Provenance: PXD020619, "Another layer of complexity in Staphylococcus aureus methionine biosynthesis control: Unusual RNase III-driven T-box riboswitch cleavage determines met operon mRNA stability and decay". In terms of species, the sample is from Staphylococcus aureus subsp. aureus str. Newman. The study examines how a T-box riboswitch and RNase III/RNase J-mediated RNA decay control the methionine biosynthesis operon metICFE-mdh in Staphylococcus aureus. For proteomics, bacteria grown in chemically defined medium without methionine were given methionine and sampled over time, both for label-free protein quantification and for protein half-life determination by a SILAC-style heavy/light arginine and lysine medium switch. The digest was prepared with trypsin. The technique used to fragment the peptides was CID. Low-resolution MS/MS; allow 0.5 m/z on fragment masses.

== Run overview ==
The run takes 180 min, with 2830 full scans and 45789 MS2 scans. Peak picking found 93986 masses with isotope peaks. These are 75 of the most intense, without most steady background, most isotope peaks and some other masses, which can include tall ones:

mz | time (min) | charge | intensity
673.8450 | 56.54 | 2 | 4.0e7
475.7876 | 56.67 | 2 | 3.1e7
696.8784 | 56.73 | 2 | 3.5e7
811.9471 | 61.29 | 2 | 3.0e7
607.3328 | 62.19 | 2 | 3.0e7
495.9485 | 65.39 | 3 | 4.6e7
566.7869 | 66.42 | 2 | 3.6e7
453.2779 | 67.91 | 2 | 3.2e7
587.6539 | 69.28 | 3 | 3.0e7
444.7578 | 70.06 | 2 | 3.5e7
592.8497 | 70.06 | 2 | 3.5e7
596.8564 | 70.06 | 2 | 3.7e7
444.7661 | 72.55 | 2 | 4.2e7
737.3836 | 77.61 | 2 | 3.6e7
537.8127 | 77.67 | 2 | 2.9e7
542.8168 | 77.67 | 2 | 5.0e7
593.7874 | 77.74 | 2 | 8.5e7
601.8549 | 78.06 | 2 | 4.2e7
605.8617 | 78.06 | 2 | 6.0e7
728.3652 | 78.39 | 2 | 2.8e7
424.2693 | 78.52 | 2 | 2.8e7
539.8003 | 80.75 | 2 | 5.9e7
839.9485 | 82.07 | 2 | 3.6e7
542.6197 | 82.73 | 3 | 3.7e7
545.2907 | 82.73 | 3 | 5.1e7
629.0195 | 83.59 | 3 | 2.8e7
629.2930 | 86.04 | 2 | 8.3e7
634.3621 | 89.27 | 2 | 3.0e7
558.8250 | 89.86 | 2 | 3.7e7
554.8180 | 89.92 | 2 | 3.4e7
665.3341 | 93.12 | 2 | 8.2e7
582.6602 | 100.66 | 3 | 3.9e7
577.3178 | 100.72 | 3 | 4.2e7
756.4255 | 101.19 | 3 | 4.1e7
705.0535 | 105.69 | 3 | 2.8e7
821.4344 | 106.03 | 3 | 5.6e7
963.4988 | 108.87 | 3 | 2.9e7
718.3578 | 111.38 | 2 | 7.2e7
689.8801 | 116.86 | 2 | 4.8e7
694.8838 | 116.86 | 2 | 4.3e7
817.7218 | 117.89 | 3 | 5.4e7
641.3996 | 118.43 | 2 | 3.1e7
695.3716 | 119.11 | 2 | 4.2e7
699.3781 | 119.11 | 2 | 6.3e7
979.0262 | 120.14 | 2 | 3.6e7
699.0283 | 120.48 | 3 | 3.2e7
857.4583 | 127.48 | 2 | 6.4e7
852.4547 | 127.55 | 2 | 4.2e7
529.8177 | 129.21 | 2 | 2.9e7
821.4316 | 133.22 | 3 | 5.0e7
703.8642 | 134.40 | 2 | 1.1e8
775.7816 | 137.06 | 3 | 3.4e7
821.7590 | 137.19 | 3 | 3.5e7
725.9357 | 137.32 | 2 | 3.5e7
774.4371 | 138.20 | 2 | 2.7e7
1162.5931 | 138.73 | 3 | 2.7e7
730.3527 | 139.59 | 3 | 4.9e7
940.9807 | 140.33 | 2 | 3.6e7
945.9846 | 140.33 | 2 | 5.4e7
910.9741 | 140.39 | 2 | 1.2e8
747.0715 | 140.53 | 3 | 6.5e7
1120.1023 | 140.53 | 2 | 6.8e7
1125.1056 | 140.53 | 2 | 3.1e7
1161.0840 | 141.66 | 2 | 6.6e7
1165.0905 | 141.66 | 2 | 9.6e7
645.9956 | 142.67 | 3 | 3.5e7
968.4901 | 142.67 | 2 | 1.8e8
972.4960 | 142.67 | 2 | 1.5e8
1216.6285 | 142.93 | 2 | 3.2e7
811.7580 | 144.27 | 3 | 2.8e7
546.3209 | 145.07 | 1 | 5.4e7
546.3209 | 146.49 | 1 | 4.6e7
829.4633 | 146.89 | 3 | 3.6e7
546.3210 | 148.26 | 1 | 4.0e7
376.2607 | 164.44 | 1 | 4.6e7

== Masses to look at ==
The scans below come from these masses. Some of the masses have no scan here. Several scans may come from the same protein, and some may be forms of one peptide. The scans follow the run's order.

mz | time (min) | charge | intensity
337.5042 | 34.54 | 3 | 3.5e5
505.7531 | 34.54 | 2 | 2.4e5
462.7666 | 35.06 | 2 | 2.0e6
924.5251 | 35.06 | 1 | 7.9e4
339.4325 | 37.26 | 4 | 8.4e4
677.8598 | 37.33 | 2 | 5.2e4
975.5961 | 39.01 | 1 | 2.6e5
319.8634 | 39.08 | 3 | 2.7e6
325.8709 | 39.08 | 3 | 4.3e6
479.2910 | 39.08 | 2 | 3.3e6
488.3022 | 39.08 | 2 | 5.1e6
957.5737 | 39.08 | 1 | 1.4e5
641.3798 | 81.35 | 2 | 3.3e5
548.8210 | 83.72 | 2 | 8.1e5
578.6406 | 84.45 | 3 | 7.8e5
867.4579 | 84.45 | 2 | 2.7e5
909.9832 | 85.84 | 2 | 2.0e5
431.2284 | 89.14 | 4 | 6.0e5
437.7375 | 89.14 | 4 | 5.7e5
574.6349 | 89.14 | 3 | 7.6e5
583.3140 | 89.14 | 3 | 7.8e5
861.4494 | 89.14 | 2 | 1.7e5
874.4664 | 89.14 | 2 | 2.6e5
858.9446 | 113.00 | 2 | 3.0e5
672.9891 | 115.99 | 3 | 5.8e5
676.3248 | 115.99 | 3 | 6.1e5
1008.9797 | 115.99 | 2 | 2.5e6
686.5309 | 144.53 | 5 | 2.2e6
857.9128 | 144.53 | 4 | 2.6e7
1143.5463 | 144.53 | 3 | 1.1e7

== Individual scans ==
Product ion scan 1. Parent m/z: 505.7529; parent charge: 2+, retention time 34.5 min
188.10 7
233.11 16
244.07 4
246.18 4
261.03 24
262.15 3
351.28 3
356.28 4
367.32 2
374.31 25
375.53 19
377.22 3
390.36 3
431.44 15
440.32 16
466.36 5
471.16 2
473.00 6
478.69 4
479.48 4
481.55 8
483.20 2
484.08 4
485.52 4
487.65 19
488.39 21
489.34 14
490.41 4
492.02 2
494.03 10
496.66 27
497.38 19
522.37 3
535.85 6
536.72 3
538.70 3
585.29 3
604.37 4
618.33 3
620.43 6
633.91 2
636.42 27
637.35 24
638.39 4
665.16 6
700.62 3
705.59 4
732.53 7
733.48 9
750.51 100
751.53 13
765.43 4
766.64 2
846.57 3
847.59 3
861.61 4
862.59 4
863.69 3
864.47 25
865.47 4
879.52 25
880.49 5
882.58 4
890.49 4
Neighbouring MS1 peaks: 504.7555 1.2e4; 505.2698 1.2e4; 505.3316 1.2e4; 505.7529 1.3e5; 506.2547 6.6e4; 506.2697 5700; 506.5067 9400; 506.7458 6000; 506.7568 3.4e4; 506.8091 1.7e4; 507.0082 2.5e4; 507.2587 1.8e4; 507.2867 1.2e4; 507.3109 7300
Peak assignments: a2 = 233.11 | y2 = 246.18 | b2 = 261.03 | y3-H2O = 356.28 | y3 = 374.31 | y7-H2O^2+ = 431.44 | y7^2+ = 440.32 | y4 = 489.34 | y4 iso1 = 490.41 | prec-H2O^2+ = 496.66 | b4 = 522.37 | y5-H2O = 618.33 | y5 = 636.42 | y6-H2O = 732.53 | y6-NH3 = 733.48 | y6 = 750.51 | y6 iso1 = 751.53 | b6 = 765.43 | b7 = 864.47 | b7 iso1 = 865.47 | y7 = 879.52 | y7 iso1 = 880.49
ID: MENFDKVK [confident]
Protein: Acyl carrier protein (acpP, A6QGD2)

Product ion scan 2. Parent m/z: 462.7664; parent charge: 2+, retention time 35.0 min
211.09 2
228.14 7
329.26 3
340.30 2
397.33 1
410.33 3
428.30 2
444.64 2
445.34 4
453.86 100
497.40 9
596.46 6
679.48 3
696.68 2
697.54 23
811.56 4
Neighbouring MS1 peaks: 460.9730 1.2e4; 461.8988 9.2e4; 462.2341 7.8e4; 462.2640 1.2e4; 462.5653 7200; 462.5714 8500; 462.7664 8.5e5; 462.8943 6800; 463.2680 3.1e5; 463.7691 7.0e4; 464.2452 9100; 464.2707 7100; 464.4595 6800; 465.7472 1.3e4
Peak assignments: b2 = 228.14 | b3 = 329.26 | b4-H2O = 410.33 | b4 = 428.30 | prec-H2O^2+ = 453.86 | y5 = 497.40 | y6 = 596.46 | y7-H2O = 679.48 | y7 = 697.54 | y8 = 811.56
ID: INTVGDAVK[+8.0142] [confident]
Protein: Acyl carrier protein (acpP, A6QGD2)

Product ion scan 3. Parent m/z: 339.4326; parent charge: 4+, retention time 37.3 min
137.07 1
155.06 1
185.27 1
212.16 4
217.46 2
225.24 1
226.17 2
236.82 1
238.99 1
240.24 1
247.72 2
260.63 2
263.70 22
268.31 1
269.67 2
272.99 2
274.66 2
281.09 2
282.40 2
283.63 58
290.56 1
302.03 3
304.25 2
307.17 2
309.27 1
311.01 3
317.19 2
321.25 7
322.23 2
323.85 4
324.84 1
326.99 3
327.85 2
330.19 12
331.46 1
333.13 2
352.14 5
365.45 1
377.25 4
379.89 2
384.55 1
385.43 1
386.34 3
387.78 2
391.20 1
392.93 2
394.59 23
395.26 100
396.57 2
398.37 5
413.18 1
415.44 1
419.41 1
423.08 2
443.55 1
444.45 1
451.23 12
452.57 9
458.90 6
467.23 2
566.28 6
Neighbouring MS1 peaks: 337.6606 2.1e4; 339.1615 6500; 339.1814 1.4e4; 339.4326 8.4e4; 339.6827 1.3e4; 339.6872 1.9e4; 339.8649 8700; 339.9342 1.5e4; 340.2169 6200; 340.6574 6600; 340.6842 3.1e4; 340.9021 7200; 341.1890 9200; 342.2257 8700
Peak assignments: b5^2+ = 283.63 | y2-NH3 = 304.25 | y2 = 321.25 | b3 = 352.14 | y6^2+ = 395.26 | b4 = 451.23 | y7^2+ or b8-H2O^2+ = 452.57 | b5 = 566.28
ID: VHDVDPEELR[+10.0083]K[+8.0142] [confident]
Protein: Aspartate transaminase (NWMN_1871, A0A0H3K9C1)

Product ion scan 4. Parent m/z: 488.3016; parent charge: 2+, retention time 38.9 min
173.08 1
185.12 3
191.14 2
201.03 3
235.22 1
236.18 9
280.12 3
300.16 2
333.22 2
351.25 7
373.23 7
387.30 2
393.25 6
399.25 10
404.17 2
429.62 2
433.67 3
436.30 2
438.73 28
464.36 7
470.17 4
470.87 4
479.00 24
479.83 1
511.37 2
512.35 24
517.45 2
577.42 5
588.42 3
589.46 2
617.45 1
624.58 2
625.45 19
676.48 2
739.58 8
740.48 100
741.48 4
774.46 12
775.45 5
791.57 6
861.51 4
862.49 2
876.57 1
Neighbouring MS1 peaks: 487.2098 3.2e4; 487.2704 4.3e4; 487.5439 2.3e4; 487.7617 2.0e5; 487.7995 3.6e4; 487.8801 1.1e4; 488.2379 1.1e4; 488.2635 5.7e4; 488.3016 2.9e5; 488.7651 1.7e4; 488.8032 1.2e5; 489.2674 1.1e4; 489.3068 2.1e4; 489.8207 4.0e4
Peak assignments: y1 = 185.12 | b2 = 236.18 | y2 = 300.16 | b3-H2O = 333.22 | b3 = 351.25 | y3 = 399.25 | y7^2+ = 438.73 | b4 = 464.36 | prec-H2O^2+ = 479.00 | y4 = 512.35 | b5 = 577.42 | y5 = 625.45 | b6 = 676.48 | y6 = 740.48 | y6 iso1 = 741.48 | b7-NH3 = 774.46 | b7-NH3 iso1 = 775.45 | b7 = 791.57
ID: VK[+8.0142]DIIVDR[+10.0083] [confident]
Protein: Acyl carrier protein (acpP, A6QGD2)

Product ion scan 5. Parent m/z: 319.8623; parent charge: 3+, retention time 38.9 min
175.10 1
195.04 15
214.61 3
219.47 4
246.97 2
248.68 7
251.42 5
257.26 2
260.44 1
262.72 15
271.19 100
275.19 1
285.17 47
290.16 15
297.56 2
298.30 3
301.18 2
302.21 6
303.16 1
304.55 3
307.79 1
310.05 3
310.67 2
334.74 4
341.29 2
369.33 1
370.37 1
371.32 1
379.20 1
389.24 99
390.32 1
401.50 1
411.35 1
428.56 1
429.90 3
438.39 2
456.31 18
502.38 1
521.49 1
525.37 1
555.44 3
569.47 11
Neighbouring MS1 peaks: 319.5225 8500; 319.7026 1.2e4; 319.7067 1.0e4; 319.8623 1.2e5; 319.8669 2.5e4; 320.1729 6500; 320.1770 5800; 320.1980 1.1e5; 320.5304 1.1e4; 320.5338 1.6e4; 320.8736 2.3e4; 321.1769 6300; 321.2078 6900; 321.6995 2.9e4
Peak assignments: y3^2+ = 195.04 | b5^2+ = 285.17 | y2 = 290.16 | b6^2+ = 334.74 | y3 = 389.24 | y3 iso1 = 390.32 | y7^2+ = 429.90 | b4 = 456.31 | b5 = 569.47
ID: VKDIIVDR [confident]
Protein: Acyl carrier protein (acpP, A6QGD2)

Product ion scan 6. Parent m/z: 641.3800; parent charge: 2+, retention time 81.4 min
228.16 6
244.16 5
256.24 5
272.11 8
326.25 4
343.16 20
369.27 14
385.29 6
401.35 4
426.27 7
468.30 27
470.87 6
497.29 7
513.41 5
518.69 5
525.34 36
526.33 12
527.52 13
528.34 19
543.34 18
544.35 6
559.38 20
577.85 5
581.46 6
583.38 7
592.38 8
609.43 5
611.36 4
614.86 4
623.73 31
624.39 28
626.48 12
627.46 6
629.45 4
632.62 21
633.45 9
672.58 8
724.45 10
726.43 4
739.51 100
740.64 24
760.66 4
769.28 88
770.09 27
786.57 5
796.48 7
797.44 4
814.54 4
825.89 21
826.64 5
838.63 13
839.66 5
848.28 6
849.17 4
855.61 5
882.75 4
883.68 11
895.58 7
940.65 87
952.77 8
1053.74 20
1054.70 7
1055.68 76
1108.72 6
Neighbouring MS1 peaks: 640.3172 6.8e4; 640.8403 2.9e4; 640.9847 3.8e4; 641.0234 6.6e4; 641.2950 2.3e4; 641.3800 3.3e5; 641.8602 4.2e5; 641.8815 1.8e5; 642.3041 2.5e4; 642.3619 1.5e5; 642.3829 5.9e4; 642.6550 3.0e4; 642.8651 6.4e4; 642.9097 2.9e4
Peak assignments: y2 = 256.24 | y3 = 369.27 | b4-H2O = 426.27 | y4 = 468.30 | b5-H2O = 525.34 | y10^2+ = 527.52 | b5 = 543.34 | b5 iso1 = 544.35 | y5 = 581.46 | prec-H2O^2+ = 632.62 | y7 = 739.51 | y7 iso1 = 740.64 | a8 = 786.57 | b8-H2O = 796.48 | b8 = 814.54 | y8 = 838.63 | y8 iso1 = 839.66 | b9-H2O = 895.58 | y9 = 952.77 | y10 = 1053.74 | y10 iso1 = 1054.70
ID: EVTNVTGIVLTK[+8.0142] [confident]
Protein: Signal recognition particle receptor FtsY (ftsY, A0A0H3KG31)

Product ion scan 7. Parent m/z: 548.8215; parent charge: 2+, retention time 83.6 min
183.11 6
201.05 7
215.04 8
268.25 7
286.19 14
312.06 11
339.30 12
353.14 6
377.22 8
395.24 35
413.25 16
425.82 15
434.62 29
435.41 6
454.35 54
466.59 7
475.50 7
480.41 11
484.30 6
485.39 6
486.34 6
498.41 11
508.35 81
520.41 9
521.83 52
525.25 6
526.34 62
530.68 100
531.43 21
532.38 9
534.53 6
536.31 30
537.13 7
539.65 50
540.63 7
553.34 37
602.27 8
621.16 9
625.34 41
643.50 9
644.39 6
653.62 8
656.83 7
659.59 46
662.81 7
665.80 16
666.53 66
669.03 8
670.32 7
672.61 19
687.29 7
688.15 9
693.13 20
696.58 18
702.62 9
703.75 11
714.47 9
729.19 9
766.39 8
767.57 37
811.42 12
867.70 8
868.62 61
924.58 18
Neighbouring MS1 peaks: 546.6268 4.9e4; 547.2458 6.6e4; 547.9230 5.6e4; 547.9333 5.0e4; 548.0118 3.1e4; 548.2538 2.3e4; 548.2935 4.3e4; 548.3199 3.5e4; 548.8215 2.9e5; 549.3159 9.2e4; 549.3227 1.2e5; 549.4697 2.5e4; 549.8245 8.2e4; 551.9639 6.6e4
Peak assignments: y2 = 268.25 | y3 = 339.30 | b4-H2O = 413.25 | y4 = 454.35 | y9^2+ = 484.30 | b5-H2O = 526.34 | prec-H2O^2+ = 539.65 | y5 = 553.34 | b6 = 643.50 | y6 = 666.53 | y7 = 767.57 | b8-H2O = 811.42 | y8 = 868.62 | b9-H2O = 924.58
ID: EVTTIVDAIK[+8.0142] [confident]
Protein: Aspartate transaminase (NWMN_1871, A0A0H3K9C1)

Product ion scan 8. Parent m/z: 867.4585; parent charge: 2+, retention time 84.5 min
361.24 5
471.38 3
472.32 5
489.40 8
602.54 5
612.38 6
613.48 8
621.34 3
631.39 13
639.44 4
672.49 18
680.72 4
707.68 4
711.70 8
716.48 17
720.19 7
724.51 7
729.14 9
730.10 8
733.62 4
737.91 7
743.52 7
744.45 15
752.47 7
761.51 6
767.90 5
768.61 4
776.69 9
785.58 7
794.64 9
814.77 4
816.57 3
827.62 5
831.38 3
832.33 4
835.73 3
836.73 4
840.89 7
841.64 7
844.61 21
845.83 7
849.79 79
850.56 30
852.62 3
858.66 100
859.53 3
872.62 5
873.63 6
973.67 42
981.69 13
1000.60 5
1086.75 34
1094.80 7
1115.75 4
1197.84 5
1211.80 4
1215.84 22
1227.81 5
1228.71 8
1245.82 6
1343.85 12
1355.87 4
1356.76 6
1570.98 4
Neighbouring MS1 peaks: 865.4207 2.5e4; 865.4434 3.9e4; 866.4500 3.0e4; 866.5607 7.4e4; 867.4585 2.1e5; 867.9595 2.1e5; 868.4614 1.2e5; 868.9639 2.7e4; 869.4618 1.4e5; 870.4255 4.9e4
Peak assignments: y3 = 361.24 | y4-H2O = 471.38 | y4-NH3 = 472.32 | y4 = 489.40 | y5 = 602.54 | b5-NH3 = 631.39 | y11^2+ = 672.49 | y6 = 716.48 | b12-H2O^2+ = 729.14 | a6 = 733.62 | b6-H2O = 743.52 | b6-NH3 = 744.45 | b6 = 761.51 | b13^2+ or y13-H2O^2+ = 794.64 | y7-NH3 = 827.62 | y7 = 844.61 | prec-H2O^2+ = 858.66 | b7-H2O = 872.62 | b7-NH3 = 873.63 | y8 = 973.67 | b8-H2O = 1000.60 | y9 = 1086.75 | b9-NH3 = 1115.75 | y10-H2O = 1197.84 | y10 = 1215.84 | b10-H2O = 1227.81 | b10-NH3 = 1228.71 | b10 = 1245.82 | y11 = 1343.85 | b11-H2O = 1355.87 | b11-NH3 = 1356.76 | b13-NH3 = 1570.98
ID: QFDKEIEQNIQTLK [confident]
Protein: Aspartate transaminase (NWMN_1871, A0A0H3K9C1)

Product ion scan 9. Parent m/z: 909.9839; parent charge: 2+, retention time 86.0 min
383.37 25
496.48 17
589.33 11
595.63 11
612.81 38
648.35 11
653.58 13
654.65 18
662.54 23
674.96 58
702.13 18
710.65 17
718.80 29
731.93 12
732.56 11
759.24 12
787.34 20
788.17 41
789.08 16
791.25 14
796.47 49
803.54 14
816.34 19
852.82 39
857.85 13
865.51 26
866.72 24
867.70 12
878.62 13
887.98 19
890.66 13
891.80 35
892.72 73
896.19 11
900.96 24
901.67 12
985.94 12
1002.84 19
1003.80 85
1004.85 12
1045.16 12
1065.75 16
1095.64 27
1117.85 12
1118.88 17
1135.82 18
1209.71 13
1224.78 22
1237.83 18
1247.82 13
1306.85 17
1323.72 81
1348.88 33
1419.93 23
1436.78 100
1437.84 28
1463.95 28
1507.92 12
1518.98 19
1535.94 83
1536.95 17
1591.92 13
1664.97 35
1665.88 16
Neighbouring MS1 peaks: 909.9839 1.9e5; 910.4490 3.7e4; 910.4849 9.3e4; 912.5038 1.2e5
Peak assignments: y3 = 383.37 | y4 = 496.48 | y5 = 595.63 | b11^2+ = 662.54 | y11^2+ = 674.96 | y12^2+ = 732.56 | y13^2+ = 796.47 | b7 = 816.34 | y7 = 890.66 | prec-H2O^2+ = 900.96 | y8 = 1003.80 | y8 iso1 = 1004.85 | b9 = 1095.64 | y9 = 1118.88 | b10 = 1224.78 | y10 = 1247.82 | b11 = 1323.72 | y11 = 1348.88 | b12 = 1436.78 | b12 iso1 = 1437.84 | y12 = 1463.95 | a13 = 1507.92 | b13-NH3 = 1518.98 | b13 = 1535.94 | b13 iso1 = 1536.95 | y13 = 1591.92 | b14 = 1664.97 | b14 iso1 = 1665.88
ID: NIQDTEDLR[+10.0083]EVIVEK[+8.0142] [confident]
Protein: Signal recognition particle receptor FtsY (ftsY, A0A0H3KG31)

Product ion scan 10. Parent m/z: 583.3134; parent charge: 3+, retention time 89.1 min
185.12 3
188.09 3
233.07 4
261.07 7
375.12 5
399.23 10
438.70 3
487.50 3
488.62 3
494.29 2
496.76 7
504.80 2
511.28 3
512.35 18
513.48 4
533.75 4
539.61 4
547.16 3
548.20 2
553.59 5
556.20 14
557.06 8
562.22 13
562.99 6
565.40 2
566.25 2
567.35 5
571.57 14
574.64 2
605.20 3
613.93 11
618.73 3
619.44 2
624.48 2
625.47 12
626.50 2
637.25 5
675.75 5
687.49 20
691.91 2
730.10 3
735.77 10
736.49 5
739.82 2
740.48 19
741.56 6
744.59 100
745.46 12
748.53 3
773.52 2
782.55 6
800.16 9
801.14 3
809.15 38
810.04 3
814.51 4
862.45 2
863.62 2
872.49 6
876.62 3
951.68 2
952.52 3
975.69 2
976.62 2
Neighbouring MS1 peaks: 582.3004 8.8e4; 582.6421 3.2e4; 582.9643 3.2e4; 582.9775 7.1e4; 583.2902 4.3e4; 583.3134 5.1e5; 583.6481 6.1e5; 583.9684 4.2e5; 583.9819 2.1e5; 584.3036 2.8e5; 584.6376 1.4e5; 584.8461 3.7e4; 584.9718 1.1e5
Compared with scan 4, this peptide measures about 772.33 Da heavier. The peaks in common include scan 4's y1, y3, y4, y5 and y6.
Peak assignments: y1 = 185.12 | a2 = 233.07 | b2 = 261.07 | b3 = 375.12 | y3 = 399.23 | b8^2+ = 504.80 | y4 = 512.35 | y4 iso1 = 513.48 | y9^2+ = 556.20 | b9^2+ = 562.22 | y10^2+ = 613.93 | y5 = 625.47 | y5 iso1 = 626.50 | b5 = 637.25 | y11^2+ = 687.49 | y12-H2O^2+ or y12-NH3^2+ = 735.77 | y6 = 740.48 | y6 iso1 = 741.56 | y12^2+ = 744.59 | b13^2+ = 782.55 | y13-H2O^2+ = 800.16 | y13^2+ = 809.15 | b7 = 872.49 | y7 = 876.62 | y8 = 975.69
ID: MENFDK[+8.0142]VK[+8.0142]DIIVDR[+10.0083] [confident]
Protein: Acyl carrier protein (acpP, A6QGD2)

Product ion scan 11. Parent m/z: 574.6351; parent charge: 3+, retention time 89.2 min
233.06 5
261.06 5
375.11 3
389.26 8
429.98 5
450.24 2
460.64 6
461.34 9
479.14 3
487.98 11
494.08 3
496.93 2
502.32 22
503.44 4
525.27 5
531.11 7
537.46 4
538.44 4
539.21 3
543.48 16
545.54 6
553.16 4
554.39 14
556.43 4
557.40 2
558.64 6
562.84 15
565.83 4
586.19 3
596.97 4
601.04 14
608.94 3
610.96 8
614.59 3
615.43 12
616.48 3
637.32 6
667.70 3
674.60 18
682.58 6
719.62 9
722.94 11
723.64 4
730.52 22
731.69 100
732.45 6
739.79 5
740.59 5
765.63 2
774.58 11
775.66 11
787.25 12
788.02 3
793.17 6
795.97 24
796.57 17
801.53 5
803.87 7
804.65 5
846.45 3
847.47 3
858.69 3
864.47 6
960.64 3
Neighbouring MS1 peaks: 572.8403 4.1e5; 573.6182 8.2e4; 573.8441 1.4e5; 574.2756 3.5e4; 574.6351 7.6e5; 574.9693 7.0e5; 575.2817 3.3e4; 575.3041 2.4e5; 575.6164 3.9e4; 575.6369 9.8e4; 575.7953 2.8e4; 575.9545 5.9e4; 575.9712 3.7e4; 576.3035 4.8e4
Against scan 1, the neutral mass is about 711.39 Da heavier. Recurring here: scan 1's b2 and b7. Moved by the same mass, divided by the ion's charge: scan 1's y7^2+ to 795.97 (y13^2+ here).
Peak assignments: b2 = 261.06 | b3 = 375.11 | y3 = 389.26 | y7^2+ = 429.98 | b8-H2O^2+ or y12^3+ = 487.98 | b8^2+ = 496.93 | y4 = 502.32 | y4 iso1 = 503.44 | y9^2+ = 543.48 | b9^2+ = 554.39 | y10^2+ = 601.04 | b10^2+ = 610.96 | y5 = 615.43 | y5 iso1 = 616.48 | b5 = 637.32 | y11^2+ = 674.60 | y6 = 730.52 | y12^2+ = 731.69 | b13^2+ = 774.58 | y13-H2O^2+ = 787.25 | y13^2+ = 795.97 | y7 = 858.69 | b7 = 864.47
ID: MENFDKVKDIIVDR [confident]
Protein: Acyl carrier protein (acpP, A6QGD2)

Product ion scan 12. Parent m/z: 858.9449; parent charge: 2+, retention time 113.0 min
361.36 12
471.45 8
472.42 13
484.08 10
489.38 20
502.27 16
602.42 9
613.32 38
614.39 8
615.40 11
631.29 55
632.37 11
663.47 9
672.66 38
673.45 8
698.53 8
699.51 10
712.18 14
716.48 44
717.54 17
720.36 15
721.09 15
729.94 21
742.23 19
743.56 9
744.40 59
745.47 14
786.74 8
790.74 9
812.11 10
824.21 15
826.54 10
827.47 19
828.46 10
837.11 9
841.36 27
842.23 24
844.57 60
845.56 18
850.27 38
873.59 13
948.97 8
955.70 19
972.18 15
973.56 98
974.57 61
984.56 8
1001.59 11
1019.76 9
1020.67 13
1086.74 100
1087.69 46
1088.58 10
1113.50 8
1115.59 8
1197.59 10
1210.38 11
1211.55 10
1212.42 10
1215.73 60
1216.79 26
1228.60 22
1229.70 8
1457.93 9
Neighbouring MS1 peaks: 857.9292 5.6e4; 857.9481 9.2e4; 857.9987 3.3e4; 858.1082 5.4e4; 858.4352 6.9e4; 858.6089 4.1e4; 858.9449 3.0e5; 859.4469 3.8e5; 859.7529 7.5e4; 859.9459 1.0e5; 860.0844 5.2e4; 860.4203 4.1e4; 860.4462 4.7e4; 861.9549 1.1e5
Relative to scan 8, the neutral mass is about 17.03 Da lighter. Recurring here: that scan's y4, y5, y6, y7, y8, y9, y10 and y11^2+. Shifted by that mass: that scan's b6 to 744.40, b10 to 1228.60.
Peak assignments: y3 = 361.36 | y4 = 489.38 | b4 = 502.27 | y5 = 602.42 | b5-H2O = 613.32 | b5-H2O iso1 = 614.39 | b5 = 631.29 | b5 iso1 = 632.37 | y11^2+ = 672.66 | y6 = 716.48 | y6 iso1 = 717.54 | b6 = 744.40 | b6 iso1 = 745.47 | y7-H2O = 826.54 | y7-NH3 = 827.47 | y7-NH3 iso1 = 828.46 | y7 = 844.57 | y7 iso1 = 845.56 | prec-H2O^2+ = 850.27 | b7 = 873.59 | y8 = 973.56 | y8 iso1 = 974.57 | b8-NH3 = 984.56 | b8 = 1001.59 | y9 = 1086.74 | y9 iso1 = 1087.69 | b9 = 1115.59 | y10 = 1215.73 | y10 iso1 = 1216.79 | b10 = 1228.60 | b10 iso1 = 1229.70
ID: [-17.0265]-QFDKEIEQNIQTLK [confident]
Protein: Aspartate transaminase (NWMN_1871, A0A0H3K9C1)

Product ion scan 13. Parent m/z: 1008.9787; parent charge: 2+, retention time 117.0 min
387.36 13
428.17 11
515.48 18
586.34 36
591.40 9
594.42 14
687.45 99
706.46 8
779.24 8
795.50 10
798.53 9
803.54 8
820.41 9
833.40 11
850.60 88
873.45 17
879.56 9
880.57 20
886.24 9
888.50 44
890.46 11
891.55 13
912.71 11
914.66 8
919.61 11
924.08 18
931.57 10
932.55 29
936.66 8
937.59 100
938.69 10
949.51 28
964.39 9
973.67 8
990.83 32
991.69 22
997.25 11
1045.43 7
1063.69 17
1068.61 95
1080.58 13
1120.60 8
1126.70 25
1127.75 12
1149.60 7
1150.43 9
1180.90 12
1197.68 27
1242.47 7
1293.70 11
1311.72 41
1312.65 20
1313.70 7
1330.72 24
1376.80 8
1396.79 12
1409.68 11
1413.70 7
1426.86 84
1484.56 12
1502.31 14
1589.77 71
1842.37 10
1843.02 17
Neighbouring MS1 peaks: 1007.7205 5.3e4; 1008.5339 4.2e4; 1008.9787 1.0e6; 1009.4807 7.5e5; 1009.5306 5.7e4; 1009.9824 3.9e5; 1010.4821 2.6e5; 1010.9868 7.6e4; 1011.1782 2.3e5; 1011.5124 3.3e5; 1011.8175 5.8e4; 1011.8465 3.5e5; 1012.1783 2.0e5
Peak assignments: y3 = 387.36 | b4 = 428.17 | y4 = 515.48 | y5 = 586.34 | b5 = 591.40 | y6 = 687.45 | b6 = 706.46 | y13^2+ = 795.50 | b7-NH3 = 803.54 | b7 = 820.41 | y7 = 850.60 | y14-H2O^2+ = 879.56 | y14^2+ = 888.50 | y8-H2O = 919.61 | y15^2+ = 924.08 | b8-H2O = 931.57 | b8-NH3 = 932.55 | y8 = 937.59 | y8 iso1 = 938.69 | b8 = 949.51 | y9 = 1068.61 | b9 = 1080.58 | b10-H2O = 1149.60 | b10-NH3 = 1150.43 | y10 = 1197.68 | y11-H2O = 1293.70 | y11 = 1311.72 | b11 = 1330.72 | y12-NH3 = 1409.68 | b12-H2O = 1413.70 | y12 = 1426.86 | y13 = 1589.77 | b16 = 1843.02
ID: VAAWYDNEMSYTAQLVR [confident]
Protein: Glyceraldehyde-3-phosphate dehydrogenase (gapA, P0A038)

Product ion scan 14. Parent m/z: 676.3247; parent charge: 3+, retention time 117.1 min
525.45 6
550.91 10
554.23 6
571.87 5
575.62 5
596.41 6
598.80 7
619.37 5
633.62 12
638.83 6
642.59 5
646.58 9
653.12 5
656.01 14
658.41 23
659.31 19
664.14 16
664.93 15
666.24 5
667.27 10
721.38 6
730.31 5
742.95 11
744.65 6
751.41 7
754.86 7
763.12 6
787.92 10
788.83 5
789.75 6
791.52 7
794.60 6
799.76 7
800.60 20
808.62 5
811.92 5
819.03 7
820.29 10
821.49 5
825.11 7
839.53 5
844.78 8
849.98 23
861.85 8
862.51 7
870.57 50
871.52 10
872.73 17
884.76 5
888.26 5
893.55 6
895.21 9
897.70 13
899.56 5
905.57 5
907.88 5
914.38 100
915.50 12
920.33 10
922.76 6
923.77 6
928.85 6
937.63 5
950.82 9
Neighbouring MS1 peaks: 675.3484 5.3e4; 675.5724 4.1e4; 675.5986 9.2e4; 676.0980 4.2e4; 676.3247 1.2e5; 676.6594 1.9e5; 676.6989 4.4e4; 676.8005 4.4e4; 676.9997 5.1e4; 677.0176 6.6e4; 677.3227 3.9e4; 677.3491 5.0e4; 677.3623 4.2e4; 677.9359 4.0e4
Compared with scan 13, the neutral mass is about 10.01 Da heavier. The peaks in common include scan 13's b7. Moved by the same mass, divided by the ion's charge: scan 13's y4 to 525.45, y5 to 596.41, y13^2+ to 800.60.
Peak assignments: y4 = 525.45 | y5 = 596.41 | b13-H2O^2+ = 742.95 | y13^2+ = 800.60 | b7 = 820.29 | b7 iso1 = 821.49 | b15^2+ = 872.73
ID: VAAWYDNEMSYTAQLVR[+10.0083] [possible]
Protein: Glyceraldehyde-3-phosphate dehydrogenase (gapA, P0A038), if the peptide is right

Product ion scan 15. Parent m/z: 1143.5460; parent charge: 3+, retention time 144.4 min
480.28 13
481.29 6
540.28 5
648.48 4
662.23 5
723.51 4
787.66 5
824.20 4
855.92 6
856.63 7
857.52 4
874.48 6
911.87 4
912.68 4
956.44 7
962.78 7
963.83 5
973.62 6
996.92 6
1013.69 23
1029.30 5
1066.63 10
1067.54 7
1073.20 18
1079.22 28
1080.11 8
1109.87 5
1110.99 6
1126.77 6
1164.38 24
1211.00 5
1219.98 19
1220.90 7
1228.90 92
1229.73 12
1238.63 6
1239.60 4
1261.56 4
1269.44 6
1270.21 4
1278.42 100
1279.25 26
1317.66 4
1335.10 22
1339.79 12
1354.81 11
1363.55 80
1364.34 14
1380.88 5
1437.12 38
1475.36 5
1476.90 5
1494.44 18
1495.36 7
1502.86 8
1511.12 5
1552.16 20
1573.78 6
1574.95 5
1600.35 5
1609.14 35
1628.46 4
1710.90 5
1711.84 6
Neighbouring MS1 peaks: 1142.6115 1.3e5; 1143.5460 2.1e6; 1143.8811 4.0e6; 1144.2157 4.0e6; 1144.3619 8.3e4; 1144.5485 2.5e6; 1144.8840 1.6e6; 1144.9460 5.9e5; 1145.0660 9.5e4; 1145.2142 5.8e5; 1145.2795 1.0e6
Peak assignments: y4 = 480.28 | b5-NH3 = 540.28 | y6 = 723.51 | y14^2+ = 787.66 | y15^2+ = 855.92 | b8 = 874.48 | b9 = 973.62 | y18^2+ = 1013.69 | y9 = 1066.63 | y9 iso1 = 1067.54 | y29^3+ = 1073.20 | y19^2+ = 1079.22 | y21^2+ = 1164.38 | y22-H2O^2+ = 1219.98 | y22^2+ = 1228.90 | y11 = 1238.63 | y11 iso1 = 1239.60 | y23^2+ = 1278.42 | y24^2+ = 1335.10 | y12 = 1339.79 | y25^2+ = 1363.55 | y26^2+ = 1437.12 | b27^2+ = 1475.36 | a14 = 1476.90 | y27^2+ = 1494.44 | y13 = 1502.86 | b28^2+ = 1511.12 | y28^2+ = 1552.16 | y14 = 1573.78 | y14 iso1 = 1574.95 | y29^2+ = 1609.14 | y15 = 1710.90 | y15 iso1 = 1711.84
ID: VLNDDFGLVEGLMTTIHAYTGDQNTQDAPHR [confident]
Protein: Glyceraldehyde-3-phosphate dehydrogenase (gapA, P0A038)

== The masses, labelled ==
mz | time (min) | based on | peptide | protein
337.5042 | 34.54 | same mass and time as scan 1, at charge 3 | MENFDKVK | acpP
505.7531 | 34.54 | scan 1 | MENFDKVK | acpP
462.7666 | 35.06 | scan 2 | INTVGDAVK[+8.0142] | acpP
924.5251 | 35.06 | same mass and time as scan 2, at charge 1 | INTVGDAVK[+8.0142] | acpP
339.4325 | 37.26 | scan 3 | VHDVDPEELR[+10.0083]K[+8.0142] | Aspartate transaminase (A0A0H3K9C1)
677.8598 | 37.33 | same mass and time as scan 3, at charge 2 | VHDVDPEELR[+10.0083]K[+8.0142] | Aspartate transaminase (A0A0H3K9C1)
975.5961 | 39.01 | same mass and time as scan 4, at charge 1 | VK[+8.0142]DIIVDR[+10.0083] | acpP
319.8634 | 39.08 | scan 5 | VKDIIVDR | acpP
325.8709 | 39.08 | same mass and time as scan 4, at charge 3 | VK[+8.0142]DIIVDR[+10.0083] | acpP
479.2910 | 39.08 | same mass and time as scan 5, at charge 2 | VKDIIVDR | acpP
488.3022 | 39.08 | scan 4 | VK[+8.0142]DIIVDR[+10.0083] | acpP
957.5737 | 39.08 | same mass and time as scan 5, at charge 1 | VKDIIVDR | acpP
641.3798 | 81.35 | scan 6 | EVTNVTGIVLTK[+8.0142] | ftsY
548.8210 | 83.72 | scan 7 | EVTTIVDAIK[+8.0142] | Aspartate transaminase (A0A0H3K9C1)
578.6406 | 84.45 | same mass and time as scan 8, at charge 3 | QFDKEIEQNIQTLK | Aspartate transaminase (A0A0H3K9C1)
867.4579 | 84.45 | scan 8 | QFDKEIEQNIQTLK | Aspartate transaminase (A0A0H3K9C1)
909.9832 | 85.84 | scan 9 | NIQDTEDLR[+10.0083]EVIVEK[+8.0142] | ftsY
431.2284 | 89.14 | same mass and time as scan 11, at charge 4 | MENFDKVKDIIVDR | acpP
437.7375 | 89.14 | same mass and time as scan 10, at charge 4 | MENFDK[+8.0142]VK[+8.0142]DIIVDR[+10.0083] | acpP
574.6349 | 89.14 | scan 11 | MENFDKVKDIIVDR | acpP
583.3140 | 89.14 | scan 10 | MENFDK[+8.0142]VK[+8.0142]DIIVDR[+10.0083] | acpP
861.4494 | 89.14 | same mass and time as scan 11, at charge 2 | MENFDKVKDIIVDR | acpP
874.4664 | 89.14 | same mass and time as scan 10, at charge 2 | MENFDK[+8.0142]VK[+8.0142]DIIVDR[+10.0083] | acpP
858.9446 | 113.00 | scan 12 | [-17.0265]-QFDKEIEQNIQTLK | Aspartate transaminase (A0A0H3K9C1)
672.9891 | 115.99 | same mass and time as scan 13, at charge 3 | VAAWYDNEMSYTAQLVR | gapA
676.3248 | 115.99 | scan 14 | VAAWYDNEMSYTAQLVR[+10.0083] (uncertain) | gapA, if the peptide is right
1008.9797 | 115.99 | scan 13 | VAAWYDNEMSYTAQLVR | gapA
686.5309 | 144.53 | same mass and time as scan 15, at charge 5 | VLNDDFGLVEGLMTTIHAYTGDQNTQDAPHR | gapA
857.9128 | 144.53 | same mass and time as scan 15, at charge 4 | VLNDDFGLVEGLMTTIHAYTGDQNTQDAPHR | gapA
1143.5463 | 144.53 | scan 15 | VLNDDFGLVEGLMTTIHAYTGDQNTQDAPHR | gapA

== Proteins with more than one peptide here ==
- Scans 1, 2, 4, 5, 10 and 11: 4 peptides of Acyl carrier protein (acpP, A6QGD2). These scans cover residues 1-14 and 62-70 of its 77 residues.
- Scans 3, 7, 8 and 12: 3 peptides of Aspartate transaminase (NWMN_1871, A0A0H3K9C1). These scans cover residues 208-217, 326-339 and 373-383 of its 428 residues.
- Scans 6 and 9: 2 peptides of Signal recognition particle receptor FtsY (ftsY, A0A0H3KG31). These scans cover residues 150-164 and 329-340 of its 416 residues.
- Scans 13 and 15: 2 peptides of Glyceraldehyde-3-phosphate dehydrogenase (gapA, P0A038). These scans cover residues 162-192 and 310-326 of its 336 residues. Scan 14 may belong here too.